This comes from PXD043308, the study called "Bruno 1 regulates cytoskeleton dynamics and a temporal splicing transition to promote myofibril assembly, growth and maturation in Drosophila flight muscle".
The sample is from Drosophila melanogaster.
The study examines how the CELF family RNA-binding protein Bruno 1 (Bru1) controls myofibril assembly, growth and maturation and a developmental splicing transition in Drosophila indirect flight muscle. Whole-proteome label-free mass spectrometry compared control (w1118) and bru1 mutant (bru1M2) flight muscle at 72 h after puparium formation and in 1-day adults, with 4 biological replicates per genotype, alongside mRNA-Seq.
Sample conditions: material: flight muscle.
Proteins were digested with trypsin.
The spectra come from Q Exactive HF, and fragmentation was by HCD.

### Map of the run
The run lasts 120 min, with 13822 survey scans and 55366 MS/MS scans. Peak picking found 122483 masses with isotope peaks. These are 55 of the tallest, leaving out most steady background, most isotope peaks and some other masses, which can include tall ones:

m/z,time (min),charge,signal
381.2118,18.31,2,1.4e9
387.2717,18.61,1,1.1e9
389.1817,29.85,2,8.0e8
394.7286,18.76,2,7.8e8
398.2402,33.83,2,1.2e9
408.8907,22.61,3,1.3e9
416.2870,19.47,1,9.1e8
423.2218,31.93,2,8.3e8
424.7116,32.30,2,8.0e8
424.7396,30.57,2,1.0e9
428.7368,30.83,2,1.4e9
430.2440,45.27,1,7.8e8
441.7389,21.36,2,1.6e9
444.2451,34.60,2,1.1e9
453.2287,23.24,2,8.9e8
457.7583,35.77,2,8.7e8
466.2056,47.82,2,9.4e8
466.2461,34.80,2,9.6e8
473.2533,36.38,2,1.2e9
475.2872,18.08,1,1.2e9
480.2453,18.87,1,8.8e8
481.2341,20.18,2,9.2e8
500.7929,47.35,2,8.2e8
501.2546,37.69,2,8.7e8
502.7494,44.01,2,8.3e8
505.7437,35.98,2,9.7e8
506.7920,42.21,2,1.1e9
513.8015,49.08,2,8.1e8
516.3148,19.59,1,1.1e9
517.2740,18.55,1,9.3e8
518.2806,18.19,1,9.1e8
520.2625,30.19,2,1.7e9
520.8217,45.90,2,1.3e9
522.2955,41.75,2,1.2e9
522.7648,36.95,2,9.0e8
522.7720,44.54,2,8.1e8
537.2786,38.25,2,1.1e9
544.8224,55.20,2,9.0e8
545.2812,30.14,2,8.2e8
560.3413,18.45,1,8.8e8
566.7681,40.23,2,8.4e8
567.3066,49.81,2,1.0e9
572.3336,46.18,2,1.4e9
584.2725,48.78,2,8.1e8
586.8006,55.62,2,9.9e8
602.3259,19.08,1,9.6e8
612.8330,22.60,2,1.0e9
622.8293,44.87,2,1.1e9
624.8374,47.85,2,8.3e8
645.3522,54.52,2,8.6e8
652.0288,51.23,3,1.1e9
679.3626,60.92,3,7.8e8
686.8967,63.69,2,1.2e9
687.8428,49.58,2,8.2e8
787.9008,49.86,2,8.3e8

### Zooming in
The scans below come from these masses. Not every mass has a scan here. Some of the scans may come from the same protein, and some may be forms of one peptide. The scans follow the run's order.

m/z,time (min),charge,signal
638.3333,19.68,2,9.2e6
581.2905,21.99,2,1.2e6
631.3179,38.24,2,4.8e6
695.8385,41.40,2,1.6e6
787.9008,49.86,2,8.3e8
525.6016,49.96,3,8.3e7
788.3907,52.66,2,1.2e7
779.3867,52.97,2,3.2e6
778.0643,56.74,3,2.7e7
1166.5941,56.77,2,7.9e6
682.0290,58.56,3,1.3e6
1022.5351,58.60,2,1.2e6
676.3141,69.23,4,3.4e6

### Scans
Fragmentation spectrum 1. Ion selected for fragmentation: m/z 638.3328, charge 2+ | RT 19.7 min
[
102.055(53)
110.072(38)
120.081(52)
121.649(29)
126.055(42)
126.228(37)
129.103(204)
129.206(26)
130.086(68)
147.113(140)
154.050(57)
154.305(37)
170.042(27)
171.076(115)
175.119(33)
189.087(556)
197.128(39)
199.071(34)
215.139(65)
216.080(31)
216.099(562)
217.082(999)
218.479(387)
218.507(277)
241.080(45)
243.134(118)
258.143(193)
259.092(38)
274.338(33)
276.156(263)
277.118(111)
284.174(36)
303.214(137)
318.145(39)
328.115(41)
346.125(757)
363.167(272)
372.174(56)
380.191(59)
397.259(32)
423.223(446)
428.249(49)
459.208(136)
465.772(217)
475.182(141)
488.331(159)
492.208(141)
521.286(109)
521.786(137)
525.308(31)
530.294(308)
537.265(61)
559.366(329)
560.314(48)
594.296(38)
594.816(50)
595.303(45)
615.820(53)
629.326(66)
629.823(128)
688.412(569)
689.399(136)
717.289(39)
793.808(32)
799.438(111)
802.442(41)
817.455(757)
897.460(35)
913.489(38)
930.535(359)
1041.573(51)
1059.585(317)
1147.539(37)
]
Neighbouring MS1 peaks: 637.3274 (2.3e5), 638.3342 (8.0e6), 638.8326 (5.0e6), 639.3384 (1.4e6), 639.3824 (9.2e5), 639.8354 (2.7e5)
Matched peaks:
  102.055 Imm-E
  129.103 y1-H2O+
  130.086 y1-NH3+
  147.113 y1+
  189.087 a2+
  199.071 b2-H2O+
  215.139 EL-CO internal
  217.082 b2+
  241.080 EE-H2O internal
  243.134 EL internal
  259.092 EE internal
  303.214 y2+
  328.115 b3-H2O+
  346.125 b3+
  372.174 EEL internal
  459.208 b4+
  465.772 y7++
  488.331 y3+
  521.286 y8-H2O++
  521.786 y8-NH3++
  530.294 y8++
  559.366 y4+
  594.816 y9++
  629.326 prec-H2O++
  629.823 prec-NH3++
  688.412 y5+
  717.289 b6+
  799.438 y6-H2O+
  817.455 y6+
  930.535 y7+
  1041.573 y8-H2O+
  1059.585 y8+
Match: SEELEEAK[Carbamidomethyl]RK, probability 90%

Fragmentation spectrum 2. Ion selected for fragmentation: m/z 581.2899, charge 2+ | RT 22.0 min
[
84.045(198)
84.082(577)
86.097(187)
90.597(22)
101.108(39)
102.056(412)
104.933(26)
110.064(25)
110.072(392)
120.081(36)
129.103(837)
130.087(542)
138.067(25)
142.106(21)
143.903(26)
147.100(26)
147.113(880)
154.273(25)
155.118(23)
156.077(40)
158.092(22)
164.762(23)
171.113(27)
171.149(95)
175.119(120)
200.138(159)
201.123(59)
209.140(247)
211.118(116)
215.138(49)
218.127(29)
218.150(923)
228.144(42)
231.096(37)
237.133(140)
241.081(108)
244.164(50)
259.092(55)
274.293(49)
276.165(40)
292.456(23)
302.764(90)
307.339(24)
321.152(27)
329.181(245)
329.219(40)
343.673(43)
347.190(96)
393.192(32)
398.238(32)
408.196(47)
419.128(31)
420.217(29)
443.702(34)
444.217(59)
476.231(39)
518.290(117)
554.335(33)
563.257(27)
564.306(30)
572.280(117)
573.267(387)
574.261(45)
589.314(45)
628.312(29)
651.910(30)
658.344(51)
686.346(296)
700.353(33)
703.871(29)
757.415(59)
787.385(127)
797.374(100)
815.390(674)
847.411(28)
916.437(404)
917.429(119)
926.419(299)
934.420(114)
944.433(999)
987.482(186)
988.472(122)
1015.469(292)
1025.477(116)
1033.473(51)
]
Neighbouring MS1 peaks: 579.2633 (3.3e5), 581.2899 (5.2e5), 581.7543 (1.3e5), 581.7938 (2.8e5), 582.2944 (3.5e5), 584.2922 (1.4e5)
Matched peaks:
  84.045 Imm-E-H2O
  84.082 Imm-K-NH3
  86.097 Imm-L/I
  101.108 Imm-K
  102.056 Imm-E
  129.103 y1-H2O+
  130.087 y1-NH3+
  147.113 y1+
  200.138 y2-H2O+
  201.123 y2-NH3+
  211.118 b2-NH3+
  218.150 y2+
  228.144 b2+
  231.096 EE-CO internal
  241.081 EE-H2O internal
  259.092 EE internal
  329.181 y3-H2O+
  343.673 b6++
  347.190 y3+
  408.196 b7++
  444.217 b4+
  476.231 y4+
  572.280 prec-H2O++
  573.267 b5+
  589.314 y5+
  686.346 b6+
  700.353 y6-H2O+
  797.374 b7-H2O+
  815.390 b7+
  847.411 y7+
  916.437 y8-H2O+
  926.419 b8-H2O+
  934.420 y8+
  944.433 b8+
  1015.469 b9+
Match: ARSEELEEAK, probability 99%

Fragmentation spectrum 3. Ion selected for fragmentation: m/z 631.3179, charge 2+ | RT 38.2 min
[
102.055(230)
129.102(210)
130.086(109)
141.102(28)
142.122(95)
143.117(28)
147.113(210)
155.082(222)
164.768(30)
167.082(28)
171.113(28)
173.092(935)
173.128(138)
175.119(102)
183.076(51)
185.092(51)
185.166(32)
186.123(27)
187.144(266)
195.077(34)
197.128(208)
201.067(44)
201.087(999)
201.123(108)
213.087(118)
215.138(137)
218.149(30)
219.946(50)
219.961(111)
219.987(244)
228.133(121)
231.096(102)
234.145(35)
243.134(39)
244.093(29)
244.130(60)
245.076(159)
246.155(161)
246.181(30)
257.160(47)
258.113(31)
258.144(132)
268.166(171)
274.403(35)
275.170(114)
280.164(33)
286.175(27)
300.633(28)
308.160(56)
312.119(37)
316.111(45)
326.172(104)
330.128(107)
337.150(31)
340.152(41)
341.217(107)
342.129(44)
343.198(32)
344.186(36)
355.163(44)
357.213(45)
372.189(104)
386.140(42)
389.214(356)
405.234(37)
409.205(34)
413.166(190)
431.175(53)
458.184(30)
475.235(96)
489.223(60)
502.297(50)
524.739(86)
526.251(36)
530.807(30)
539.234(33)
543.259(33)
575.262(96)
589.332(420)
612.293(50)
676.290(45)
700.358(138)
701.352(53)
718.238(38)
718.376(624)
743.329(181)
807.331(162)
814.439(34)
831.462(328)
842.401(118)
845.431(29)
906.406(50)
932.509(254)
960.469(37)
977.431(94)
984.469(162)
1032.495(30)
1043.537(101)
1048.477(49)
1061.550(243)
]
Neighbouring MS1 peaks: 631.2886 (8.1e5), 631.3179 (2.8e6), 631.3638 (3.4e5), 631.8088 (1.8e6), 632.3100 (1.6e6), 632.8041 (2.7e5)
Matched peaks:
  102.055 Imm-E
  129.102 y1-H2O+
  130.086 y1-NH3+
  147.113 y1+
  173.092 a2+
  173.128 SL-CO internal
  183.076 b2-H2O+
  187.144 TI-CO internal
  197.128 TI-H2O internal
  201.087 b2+
  201.123 SL internal
  213.087 ET-H2O internal
  215.138 TI internal
  228.133 LN internal
  231.096 ET internal
  243.134 IE internal
  257.160 y2-H2O+
  258.144 y2-NH3+
  275.170 y2+
  312.119 b3-H2O+
  330.128 b3+
  372.189 y3-NH3+
  389.214 y3+
  413.166 b4-H2O+
  431.175 b4+
  502.297 y4+
  526.251 b5-H2O+
  589.332 y5+
  700.358 y6-H2O+
  701.352 y6-NH3+
  718.376 y6+
  814.439 y7-NH3+
  831.462 y7+
  932.509 y8+
  1043.537 y9-H2O+
  1061.550 y9+
Match: AEETIESLNQK, probability 99%

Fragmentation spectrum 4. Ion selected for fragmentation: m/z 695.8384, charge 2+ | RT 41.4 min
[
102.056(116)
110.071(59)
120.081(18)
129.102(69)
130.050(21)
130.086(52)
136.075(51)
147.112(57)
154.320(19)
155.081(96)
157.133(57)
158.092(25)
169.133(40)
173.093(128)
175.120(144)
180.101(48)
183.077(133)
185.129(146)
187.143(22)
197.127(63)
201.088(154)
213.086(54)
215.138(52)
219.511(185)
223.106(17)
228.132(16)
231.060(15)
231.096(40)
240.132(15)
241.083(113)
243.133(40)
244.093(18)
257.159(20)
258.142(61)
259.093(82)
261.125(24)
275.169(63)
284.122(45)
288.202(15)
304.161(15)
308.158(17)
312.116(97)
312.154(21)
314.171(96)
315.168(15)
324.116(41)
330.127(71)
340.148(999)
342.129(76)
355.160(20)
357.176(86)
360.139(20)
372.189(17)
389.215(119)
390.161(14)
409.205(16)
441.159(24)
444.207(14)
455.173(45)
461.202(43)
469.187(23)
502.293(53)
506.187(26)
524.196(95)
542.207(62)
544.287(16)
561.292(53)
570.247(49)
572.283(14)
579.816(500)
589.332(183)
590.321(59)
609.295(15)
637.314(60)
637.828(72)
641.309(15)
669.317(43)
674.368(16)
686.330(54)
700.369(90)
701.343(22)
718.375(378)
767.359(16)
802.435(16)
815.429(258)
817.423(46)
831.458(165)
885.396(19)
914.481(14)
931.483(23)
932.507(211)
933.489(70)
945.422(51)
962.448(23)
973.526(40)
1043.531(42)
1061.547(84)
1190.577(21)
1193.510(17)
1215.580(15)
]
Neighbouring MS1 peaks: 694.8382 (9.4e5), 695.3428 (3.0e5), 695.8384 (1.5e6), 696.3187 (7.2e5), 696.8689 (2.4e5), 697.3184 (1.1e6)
Compared with scan 3, the neutral mass is about 129.04 Da heavier. Recurring here: that scan's y2+, y3+, y4+, y5+, y6+, y7+, y8+ and y9+. Moved by the same mass: scan 3's b2+ to 330.127 (b3+ here).
Matched peaks:
  102.056 a1+
  129.102 y1-H2O+
  130.086 y1-NH3+
  147.112 y1+
  173.093 a2+
  183.077 b2-H2O+
  201.088 b2+
  257.159 y2-H2O+
  258.142 y2-NH3+
  275.169 y2+
  312.116 b3-H2O+
  315.168 SLN internal
  330.127 b3+
  342.129 EET-H2O internal
  360.139 EET internal
  372.189 y3-NH3+
  389.215 y3+
  441.159 b4-H2O+
  444.207 ESLN internal
  502.293 y4+
  542.207 b5-H2O+
  589.332 y5+
  700.369 y6-H2O+
  701.343 y6-NH3+
  718.375 y6+
  831.458 y7+
  914.481 y8-H2O+
  932.507 y8+
  1043.531 y9-H2O+
  1061.547 y9+
  1190.577 y10+
Match: EAEETIESLNQK, probability 99%

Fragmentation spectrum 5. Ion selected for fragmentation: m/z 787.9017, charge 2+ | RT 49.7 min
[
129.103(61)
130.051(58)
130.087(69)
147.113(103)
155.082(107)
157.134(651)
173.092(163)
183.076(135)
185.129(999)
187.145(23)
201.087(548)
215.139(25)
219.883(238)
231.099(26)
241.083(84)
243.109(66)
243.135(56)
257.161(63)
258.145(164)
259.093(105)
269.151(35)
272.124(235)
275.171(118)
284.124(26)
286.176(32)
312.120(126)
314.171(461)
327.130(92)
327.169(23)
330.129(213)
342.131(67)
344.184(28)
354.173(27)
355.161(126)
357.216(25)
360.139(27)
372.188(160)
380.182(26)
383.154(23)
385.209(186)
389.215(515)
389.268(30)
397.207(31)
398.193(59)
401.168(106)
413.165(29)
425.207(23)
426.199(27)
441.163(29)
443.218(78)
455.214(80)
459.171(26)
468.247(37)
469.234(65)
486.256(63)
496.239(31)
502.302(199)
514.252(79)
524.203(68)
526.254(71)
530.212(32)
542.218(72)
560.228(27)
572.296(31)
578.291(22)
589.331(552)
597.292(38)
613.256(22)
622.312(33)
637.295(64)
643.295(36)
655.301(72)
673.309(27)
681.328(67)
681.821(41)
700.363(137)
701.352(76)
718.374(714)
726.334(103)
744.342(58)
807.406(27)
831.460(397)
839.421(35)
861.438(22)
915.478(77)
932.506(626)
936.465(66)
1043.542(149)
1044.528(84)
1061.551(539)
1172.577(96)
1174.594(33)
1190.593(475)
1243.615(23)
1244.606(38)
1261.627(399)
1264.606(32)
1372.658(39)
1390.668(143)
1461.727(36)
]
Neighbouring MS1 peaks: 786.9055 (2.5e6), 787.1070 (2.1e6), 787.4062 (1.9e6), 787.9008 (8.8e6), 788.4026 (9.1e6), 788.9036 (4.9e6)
Against scan 4, the neutral mass is about 184.13 Da heavier. The peaks in common include that scan's y3+, y4+, y5+, y6+, y7+, y8+, y9+ and y10+. Moved by the same mass: that scan's b2+ to 385.209 (b4+ here), b3+ to 514.252 (b5+ here).
Matched peaks:
  129.103 y1-H2O+
  130.087 y1-NH3+
  147.113 y1+
  157.134 a2+
  173.092 AE-CO internal
  183.076 AE-H2O internal
  185.129 b2+
  187.145 TI-CO internal
  201.087 AE internal
  215.139 TI internal
  231.099 ET internal
  241.083 EE-H2O internal
  243.109 NQ internal
  243.135 IE internal
  257.161 y2-H2O+
  258.145 y2-NH3+
  259.093 EE internal
  272.124 AEA internal
  275.171 y2+
  286.176 a3+
  312.120 EAE-H2O internal
  314.171 b3+
  330.129 EAE internal
  342.131 EET-H2O internal
  344.184 ETI internal
  357.216 a4+
  360.139 EET internal
  372.188 y3-NH3+
  385.209 b4+
  389.215 y3+
  401.168 AEAE internal
  459.171 EAEE internal
  486.256 a5+
  496.239 b5-H2O+
  502.302 y4+
  514.252 b5+
  589.331 y5+
  622.312 y11-H2O++
  643.295 b6+
  700.363 y6-H2O+
  701.352 y6-NH3+
  718.374 y6+
  726.334 b7-H2O+
  744.342 b7+
  831.460 y7+
  839.421 b8-H2O+
  915.478 y8-NH3+
  932.506 y8+
  1043.542 y9-H2O+
  1044.528 y9-NH3+
  1061.551 y9+
  1172.577 y10-H2O+
  1190.593 y10+
  1243.615 y11-H2O+
  1244.606 y11-NH3+
  1261.627 y11+
  1372.658 y12-H2O+
  1390.668 y12+
Match: LAEAEETIESLNQK, probability 99%

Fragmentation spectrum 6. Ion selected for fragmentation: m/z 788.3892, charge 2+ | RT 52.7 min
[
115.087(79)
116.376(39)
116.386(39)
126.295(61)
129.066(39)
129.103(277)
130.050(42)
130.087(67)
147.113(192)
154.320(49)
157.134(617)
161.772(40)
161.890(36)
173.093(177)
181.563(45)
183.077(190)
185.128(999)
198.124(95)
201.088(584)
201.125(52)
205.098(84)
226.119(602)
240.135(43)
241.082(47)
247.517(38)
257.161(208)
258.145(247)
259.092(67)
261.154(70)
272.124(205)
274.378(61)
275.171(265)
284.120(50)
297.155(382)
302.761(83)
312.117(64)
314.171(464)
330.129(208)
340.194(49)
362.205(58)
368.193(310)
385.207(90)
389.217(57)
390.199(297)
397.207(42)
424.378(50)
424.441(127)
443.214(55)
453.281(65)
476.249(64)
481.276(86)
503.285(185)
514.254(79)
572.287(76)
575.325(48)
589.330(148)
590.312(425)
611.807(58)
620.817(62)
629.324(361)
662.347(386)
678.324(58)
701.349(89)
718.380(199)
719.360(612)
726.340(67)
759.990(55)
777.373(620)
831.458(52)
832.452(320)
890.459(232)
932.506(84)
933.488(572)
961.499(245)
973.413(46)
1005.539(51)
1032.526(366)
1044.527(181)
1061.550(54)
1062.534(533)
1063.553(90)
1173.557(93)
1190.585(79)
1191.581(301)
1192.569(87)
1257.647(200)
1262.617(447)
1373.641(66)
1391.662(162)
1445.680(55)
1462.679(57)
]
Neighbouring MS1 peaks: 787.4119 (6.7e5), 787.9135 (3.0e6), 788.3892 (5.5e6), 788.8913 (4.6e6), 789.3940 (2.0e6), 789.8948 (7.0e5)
Relative to scan 5, this peptide measures about 0.97 Da heavier. Shared peaks include that scan's b2+, b3+, b4+, b5+, y1+ and y2+. Shifted by that mass: that scan's y3+ to 390.199, y4+ to 503.285, y5+ to 590.312, y6+ to 719.360, y7+ to 832.452.
Matched peaks:
  129.103 y1-H2O+
  130.087 y1-NH3+
  147.113 y1+
  157.134 a2+
  173.093 AE-CO internal
  183.077 AE-H2O internal
  185.128 b2+
  201.088 AE internal
  201.125 SL internal
  241.082 EE-H2O internal
  257.161 y2-H2O+
  258.145 y2-NH3+
  259.092 EE internal
  272.124 AEA internal
  275.171 y2+
  312.117 EAE-H2O internal
  314.171 b3+
  330.129 EAE internal
  385.207 b4+
  390.199 y3+
  503.285 y4+
  514.254 b5+
  590.312 y5+
  701.349 y6-H2O+
  719.360 y6+
  726.340 b7-H2O+
  832.452 y7+
  933.488 y8+
  1044.527 y9-H2O+
  1062.534 y9+
  1173.557 y10-H2O+
  1191.581 y10+
  1262.617 y11+
  1373.641 y12-H2O+
  1391.662 y12+
  1445.680 y13-NH3+
  1462.679 y13+
Match: LAEAEETIESLN[Deamidated]QK, probability 99%

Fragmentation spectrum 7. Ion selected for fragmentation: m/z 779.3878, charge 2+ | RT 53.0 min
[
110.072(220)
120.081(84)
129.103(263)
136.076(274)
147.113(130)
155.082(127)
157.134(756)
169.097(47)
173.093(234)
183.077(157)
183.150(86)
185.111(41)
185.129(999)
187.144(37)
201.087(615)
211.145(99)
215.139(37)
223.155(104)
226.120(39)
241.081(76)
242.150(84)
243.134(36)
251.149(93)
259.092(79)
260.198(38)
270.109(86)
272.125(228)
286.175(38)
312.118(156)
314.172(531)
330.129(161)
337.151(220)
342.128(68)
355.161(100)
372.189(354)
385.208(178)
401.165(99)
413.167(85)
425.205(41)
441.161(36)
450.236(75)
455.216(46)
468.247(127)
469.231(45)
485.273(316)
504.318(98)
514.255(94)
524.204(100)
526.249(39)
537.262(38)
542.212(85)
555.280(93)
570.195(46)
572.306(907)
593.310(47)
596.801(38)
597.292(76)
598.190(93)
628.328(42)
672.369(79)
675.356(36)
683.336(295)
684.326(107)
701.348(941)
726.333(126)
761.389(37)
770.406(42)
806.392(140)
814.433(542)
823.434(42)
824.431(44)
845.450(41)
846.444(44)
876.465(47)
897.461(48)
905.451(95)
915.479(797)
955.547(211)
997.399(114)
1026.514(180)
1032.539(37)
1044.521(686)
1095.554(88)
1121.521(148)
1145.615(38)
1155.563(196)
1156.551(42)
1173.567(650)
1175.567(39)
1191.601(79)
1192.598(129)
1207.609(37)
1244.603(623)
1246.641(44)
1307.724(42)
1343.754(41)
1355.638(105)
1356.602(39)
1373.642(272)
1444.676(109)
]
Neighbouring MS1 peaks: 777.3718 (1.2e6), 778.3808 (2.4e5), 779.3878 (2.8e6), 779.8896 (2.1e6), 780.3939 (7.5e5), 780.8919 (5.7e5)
Against scan 5, the neutral mass is about 17.03 Da lighter. The peaks in common include scan 5's b2+, b3+, b4+, b5+ and y1+. Moved by the same mass: that scan's y3+ to 372.189, y4+ to 485.273, y5+ to 572.306, y6+ to 701.348, y7+ to 814.433.
Matched peaks:
  129.103 y1-H2O+
  147.113 y1+
  157.134 a2+
  173.093 AE-CO internal
  183.077 AE-H2O internal
  185.129 b2+
  187.144 TI-CO internal
  201.087 AE internal
  215.139 TI internal
  241.081 EE-H2O internal
  243.134 IE internal
  259.092 EE internal
  272.125 AEA internal
  286.175 a3+
  312.118 EAE-H2O internal
  314.172 b3+
  330.129 EAE internal
  355.161 y3-NH3+
  372.189 y3+
  385.208 b4+
  401.165 AEAE internal
  468.247 y4-NH3+
  485.273 y4+
  514.255 b5+
  555.280 y5-NH3+
  572.306 y5+
  683.336 y6-H2O+
  684.326 y6-NH3+
  701.348 y6+
  726.333 b7-H2O+
  814.433 y7+
  897.461 y8-H2O+
  915.479 y8+
  1026.514 y9-H2O+
  1044.521 y9+
  1155.563 y10-H2O+
  1173.567 y10+
  1244.603 y11+
  1355.638 y12-H2O+
  1373.642 y12+
  1444.676 y13+
Match: LAEAEETIESLN[Ammonia-loss]QK, probability 70% or LAEAEETIESLNQ[Ammonia-loss]K, probability 5%

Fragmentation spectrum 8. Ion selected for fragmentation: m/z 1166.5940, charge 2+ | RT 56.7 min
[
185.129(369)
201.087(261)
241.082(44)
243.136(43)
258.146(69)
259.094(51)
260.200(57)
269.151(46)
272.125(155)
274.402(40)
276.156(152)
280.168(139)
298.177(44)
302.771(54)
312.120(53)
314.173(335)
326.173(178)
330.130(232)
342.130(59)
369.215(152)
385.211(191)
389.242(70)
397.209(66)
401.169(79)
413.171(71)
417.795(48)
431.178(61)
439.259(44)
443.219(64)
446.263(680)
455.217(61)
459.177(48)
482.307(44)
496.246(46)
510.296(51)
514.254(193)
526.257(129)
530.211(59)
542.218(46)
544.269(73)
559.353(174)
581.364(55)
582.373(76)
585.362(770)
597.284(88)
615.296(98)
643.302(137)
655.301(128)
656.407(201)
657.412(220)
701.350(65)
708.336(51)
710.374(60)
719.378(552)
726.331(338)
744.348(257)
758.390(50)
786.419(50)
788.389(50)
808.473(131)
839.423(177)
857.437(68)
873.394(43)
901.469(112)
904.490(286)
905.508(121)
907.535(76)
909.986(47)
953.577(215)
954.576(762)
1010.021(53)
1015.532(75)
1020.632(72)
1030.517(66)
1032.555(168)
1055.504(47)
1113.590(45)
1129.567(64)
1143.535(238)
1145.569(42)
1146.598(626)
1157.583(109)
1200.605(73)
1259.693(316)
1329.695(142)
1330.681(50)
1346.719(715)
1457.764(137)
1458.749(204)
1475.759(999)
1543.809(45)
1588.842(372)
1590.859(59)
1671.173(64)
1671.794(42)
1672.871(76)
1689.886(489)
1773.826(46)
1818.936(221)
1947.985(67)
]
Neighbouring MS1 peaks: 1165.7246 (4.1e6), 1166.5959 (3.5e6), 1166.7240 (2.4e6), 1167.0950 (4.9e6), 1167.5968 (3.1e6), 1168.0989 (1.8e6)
Against scan 5, the neutral mass is about 757.38 Da heavier. Recurring here: that scan's b2+, b3+, b4+, b5+, b6+ and b7+. Moved by the same mass: that scan's y1+ to 904.490 (y7+ here), y2+ to 1032.555 (y8+ here), y3+ to 1146.598 (y9+ here), y4+ to 1259.693 (y10+ here), y5+ to 1346.719 (y11+ here).
Matched peaks:
  185.129 b2+
  201.087 AE internal
  241.082 EE-H2O internal
  243.136 IE internal
  258.146 y2-H2O+
  259.094 EE internal
  272.125 AEA internal
  276.156 y2+
  312.120 EAE-H2O internal
  314.173 b3+
  330.130 EAE internal
  385.211 b4+
  389.242 y3+
  401.169 AEAE internal
  431.178 AEET internal
  446.263 y4+
  459.177 EAEE internal
  496.246 b5-H2O+
  514.254 b5+
  559.353 y5+
  643.302 b6+
  719.378 y6+
  726.331 b7-H2O+
  744.348 b7+
  786.419 y13-NH3++
  839.423 b8-H2O+
  857.437 b8+
  901.469 y15-NH3++
  904.490 y7+
  1010.021 y17++
  1015.532 y8-NH3+
  1032.555 y8+
  1055.504 b10-H2O+
  1129.567 y9-NH3+
  1146.598 y9+
  1157.583 prec-H2O++
  1259.693 y10+
  1329.695 y11-NH3+
  1346.719 y11+
  1457.764 y12-H2O+
  1458.749 y12-NH3+
  1475.759 y12+
  1588.842 y13+
  1672.871 y14-NH3+
  1689.886 y14+
  1773.826 b15+
  1818.936 y15+
  1947.985 y16+
Match: LAEAEETIESLNQK[Carbamidomethyl]C[Carbamidomethyl]IGLEK, probability 90%

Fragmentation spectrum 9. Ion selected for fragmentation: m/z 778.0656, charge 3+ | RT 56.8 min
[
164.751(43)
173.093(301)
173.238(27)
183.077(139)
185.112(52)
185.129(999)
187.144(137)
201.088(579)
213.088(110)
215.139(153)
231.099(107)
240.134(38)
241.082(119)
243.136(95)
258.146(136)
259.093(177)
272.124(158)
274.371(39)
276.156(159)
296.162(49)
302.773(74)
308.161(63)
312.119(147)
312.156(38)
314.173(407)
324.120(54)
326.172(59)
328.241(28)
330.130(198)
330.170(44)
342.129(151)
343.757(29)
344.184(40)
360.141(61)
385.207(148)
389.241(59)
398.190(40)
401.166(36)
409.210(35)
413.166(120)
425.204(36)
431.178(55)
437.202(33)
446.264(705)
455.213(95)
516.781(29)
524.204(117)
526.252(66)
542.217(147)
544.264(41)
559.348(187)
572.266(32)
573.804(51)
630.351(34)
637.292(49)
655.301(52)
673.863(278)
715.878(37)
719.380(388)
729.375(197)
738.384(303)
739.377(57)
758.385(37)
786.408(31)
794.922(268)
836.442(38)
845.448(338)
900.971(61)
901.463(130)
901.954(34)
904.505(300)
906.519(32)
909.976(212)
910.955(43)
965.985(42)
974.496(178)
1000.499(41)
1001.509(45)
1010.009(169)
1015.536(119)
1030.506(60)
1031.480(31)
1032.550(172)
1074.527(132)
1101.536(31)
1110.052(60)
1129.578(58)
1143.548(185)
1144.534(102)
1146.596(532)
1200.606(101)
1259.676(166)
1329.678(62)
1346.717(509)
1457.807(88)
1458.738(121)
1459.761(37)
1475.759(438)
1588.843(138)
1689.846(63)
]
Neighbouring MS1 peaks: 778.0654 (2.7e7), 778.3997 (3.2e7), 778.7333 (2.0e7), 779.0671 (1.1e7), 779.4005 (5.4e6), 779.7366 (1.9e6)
The same neutral mass as scan 8, at another charge and at about the same time. Recurring here: that scan's y7+, y8+, y9+, y10+, y11+, y12+, y13+ and y17++.
Matched peaks:
  173.093 AE-CO internal
  183.077 AE-H2O internal
  185.129 b2+
  187.144 TI-CO internal
  201.088 AE internal
  213.088 ET-H2O internal
  215.139 TI internal
  231.099 ET internal
  241.082 EE-H2O internal
  243.136 IE internal
  258.146 y2-H2O+
  259.093 EE internal
  272.124 AEA internal
  276.156 y2+
  296.162 b3-H2O+
  312.119 EAE-H2O internal
  312.156 IES-H2O internal
  314.173 b3+
  326.172 ETI-H2O internal
  330.130 EAE internal
  330.170 IES internal
  342.129 EET-H2O internal
  344.184 ETI internal
  360.141 EET internal
  385.207 b4+
  389.241 y3+
  401.166 AEAE internal
  431.178 AEET internal
  446.264 y4+
  516.781 y8++
  559.348 y5+
  573.804 y9++
  630.351 y10++
  673.863 y11++
  719.380 y6+
  729.375 y12-H2O++
  738.384 y12++
  786.408 y13-NH3++
  794.922 y13++
  836.442 y14-H2O++
  845.448 y14++
  900.971 y15-H2O++
  901.463 y15-NH3++
  904.505 y7+
  909.976 y15++
  965.985 y16-NH3++
  974.496 y16++
  1001.509 y17-NH3++
  1010.009 y17++
  1015.536 y8-NH3+
  1032.550 y8+
  1074.527 y18++
  1101.536 y19-NH3++
  1110.052 y19++
  1129.578 y9-NH3+
  1146.596 y9+
  1259.676 y10+
  1329.678 y11-NH3+
  1346.717 y11+
  1458.738 y12-NH3+
  1475.759 y12+
  1588.843 y13+
Match: LAEAEETIESLNQK[Carbamidomethyl]C[Carbamidomethyl]IGLEK, probability 90%

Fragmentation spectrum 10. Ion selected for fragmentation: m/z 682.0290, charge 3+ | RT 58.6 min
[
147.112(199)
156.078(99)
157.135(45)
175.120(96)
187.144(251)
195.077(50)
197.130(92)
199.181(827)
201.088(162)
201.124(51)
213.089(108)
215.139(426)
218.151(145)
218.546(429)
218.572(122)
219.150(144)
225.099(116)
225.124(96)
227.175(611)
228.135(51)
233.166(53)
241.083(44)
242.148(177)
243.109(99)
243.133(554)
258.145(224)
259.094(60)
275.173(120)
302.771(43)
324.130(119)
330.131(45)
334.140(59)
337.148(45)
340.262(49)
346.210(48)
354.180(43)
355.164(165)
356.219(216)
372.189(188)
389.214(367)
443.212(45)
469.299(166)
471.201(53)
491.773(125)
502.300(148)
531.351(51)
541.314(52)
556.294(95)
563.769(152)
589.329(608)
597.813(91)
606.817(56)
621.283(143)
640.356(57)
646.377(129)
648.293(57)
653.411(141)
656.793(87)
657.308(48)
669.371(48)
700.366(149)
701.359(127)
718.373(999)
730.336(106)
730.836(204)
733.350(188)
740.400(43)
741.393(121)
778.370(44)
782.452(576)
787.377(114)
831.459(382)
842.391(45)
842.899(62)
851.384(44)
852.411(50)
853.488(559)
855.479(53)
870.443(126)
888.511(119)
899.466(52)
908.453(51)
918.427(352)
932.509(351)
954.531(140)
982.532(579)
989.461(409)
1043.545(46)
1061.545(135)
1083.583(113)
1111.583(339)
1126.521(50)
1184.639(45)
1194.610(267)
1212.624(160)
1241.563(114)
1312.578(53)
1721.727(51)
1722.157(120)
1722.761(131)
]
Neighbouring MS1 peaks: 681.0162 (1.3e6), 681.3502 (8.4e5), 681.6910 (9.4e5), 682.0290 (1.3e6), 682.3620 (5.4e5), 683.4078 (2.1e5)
Matched peaks:
  147.112 y1+
  187.144 TI-CO internal
  197.130 TI-H2O internal
  201.088 AE internal
  201.124 SL internal
  215.139 TI internal
  225.124 b2-NH3+
  228.135 LN internal
  241.083 EE-H2O internal
  242.148 b2+
  243.109 NQ internal
  243.133 IE internal
  258.145 y2-NH3+
  259.094 EE internal
  275.173 y2+
  330.131 EAE internal
  372.189 y3-NH3+
  389.214 y3+
  491.773 b9++
  502.300 y4+
  556.294 b10++
  589.329 y5+
  597.813 b11-H2O++
  606.817 b11++
  653.411 b6+
  700.366 y6-H2O+
  701.359 y6-NH3+
  718.373 y6+
  782.452 b7+
  831.459 y7+
  853.488 b8+
  932.509 y8+
  982.532 b9+
  1043.545 y9-H2O+
  1061.545 y9+
  1083.583 a10+
  1111.583 b10+
  1194.610 b11-H2O+
  1212.624 b11+
Match: LQARLAEAEETIESLNQK selected as M+1, probability 99%

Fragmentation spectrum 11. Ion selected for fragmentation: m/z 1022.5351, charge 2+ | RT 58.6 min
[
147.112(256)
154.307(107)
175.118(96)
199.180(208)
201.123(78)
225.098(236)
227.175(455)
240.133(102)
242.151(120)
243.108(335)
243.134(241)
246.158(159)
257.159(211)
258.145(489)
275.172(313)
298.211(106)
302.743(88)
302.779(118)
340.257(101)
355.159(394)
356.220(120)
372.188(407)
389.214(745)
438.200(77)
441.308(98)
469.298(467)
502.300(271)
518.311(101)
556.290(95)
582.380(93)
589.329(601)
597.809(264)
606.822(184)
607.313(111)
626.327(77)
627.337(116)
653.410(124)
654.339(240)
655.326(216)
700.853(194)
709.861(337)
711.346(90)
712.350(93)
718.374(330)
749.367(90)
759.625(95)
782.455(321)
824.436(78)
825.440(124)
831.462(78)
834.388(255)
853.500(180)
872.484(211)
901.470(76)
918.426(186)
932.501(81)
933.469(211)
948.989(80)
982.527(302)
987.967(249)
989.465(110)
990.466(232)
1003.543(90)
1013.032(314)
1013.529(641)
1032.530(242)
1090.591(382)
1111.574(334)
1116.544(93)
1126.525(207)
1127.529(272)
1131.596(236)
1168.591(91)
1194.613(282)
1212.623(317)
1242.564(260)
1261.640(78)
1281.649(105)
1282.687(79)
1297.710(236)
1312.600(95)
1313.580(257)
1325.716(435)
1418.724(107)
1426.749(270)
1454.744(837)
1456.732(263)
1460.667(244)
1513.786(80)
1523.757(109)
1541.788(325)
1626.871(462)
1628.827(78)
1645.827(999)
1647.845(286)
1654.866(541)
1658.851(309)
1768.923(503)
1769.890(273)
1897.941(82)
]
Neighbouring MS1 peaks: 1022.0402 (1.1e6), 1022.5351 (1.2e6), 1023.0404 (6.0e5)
Matched peaks:
  147.112 y1+
  201.123 SL internal
  242.151 b2+
  243.108 NQ internal
  243.134 IE internal
  257.159 y2-H2O+
  258.145 y2-NH3+
  275.172 y2+
  372.188 y3-NH3+
  389.214 y3+
  502.300 y4+
  556.290 b10++
  582.380 b5+
  589.329 y5+
  597.809 b11-H2O++
  606.822 b11++
  653.410 b6+
  718.374 y6+
  782.455 b7+
  831.462 y7+
  853.500 b8+
  901.470 y16++
  932.501 y8+
  948.989 b17++
  982.527 b9+
  1013.032 prec-H2O++
  1013.529 prec-NH3++
  1111.574 b10+
  1194.613 b11-H2O+
  1212.623 b11+
  1261.640 y11+
  1297.710 a12+
  1325.716 b12+
  1426.749 a13+
  1454.744 b13+
  1513.786 a14+
  1523.757 b14-H2O+
  1541.788 b14+
  1626.871 a15+
  1654.866 b15+
  1768.923 b16+
Match: LQARLAEAEETIESLNQK selected as M+1, probability 99%

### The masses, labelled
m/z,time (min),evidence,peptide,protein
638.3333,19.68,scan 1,SEELEEAK[Carbamidomethyl]RK,Mhc
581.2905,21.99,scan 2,ARSEELEEAK,Mhc
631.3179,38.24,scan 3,AEETIESLNQK,Mhc
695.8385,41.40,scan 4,EAEETIESLNQK,Mhc
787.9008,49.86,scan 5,LAEAEETIESLNQK,Mhc
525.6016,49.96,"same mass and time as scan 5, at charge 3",LAEAEETIESLNQK,Mhc
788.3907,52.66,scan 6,LAEAEETIESLN[Deamidated]QK,Mhc
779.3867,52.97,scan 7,LAEAEETIESLN[Ammonia-loss]QK (uncertain),"Mhc, if the peptide is right"
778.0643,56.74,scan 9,LAEAEETIESLNQK[Carbamidomethyl]C[Carbamidomethyl]IGLEK,Mhc
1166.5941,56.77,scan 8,LAEAEETIESLNQK[Carbamidomethyl]C[Carbamidomethyl]IGLEK,Mhc
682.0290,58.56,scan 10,LQARLAEAEETIESLNQK selected as M+1,Mhc
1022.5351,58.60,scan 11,LQARLAEAEETIESLNQK selected as M+1,Mhc
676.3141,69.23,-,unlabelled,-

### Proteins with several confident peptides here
- Scans 1, 2, 3, 4, 5, 6, 8, 9, 10 and 11: 7 peptides of Myosin heavy chain, muscle (Mhc, P05661). These scans cover residues 1380-1415 of its 1962 residues. Scan 7 may belong here too.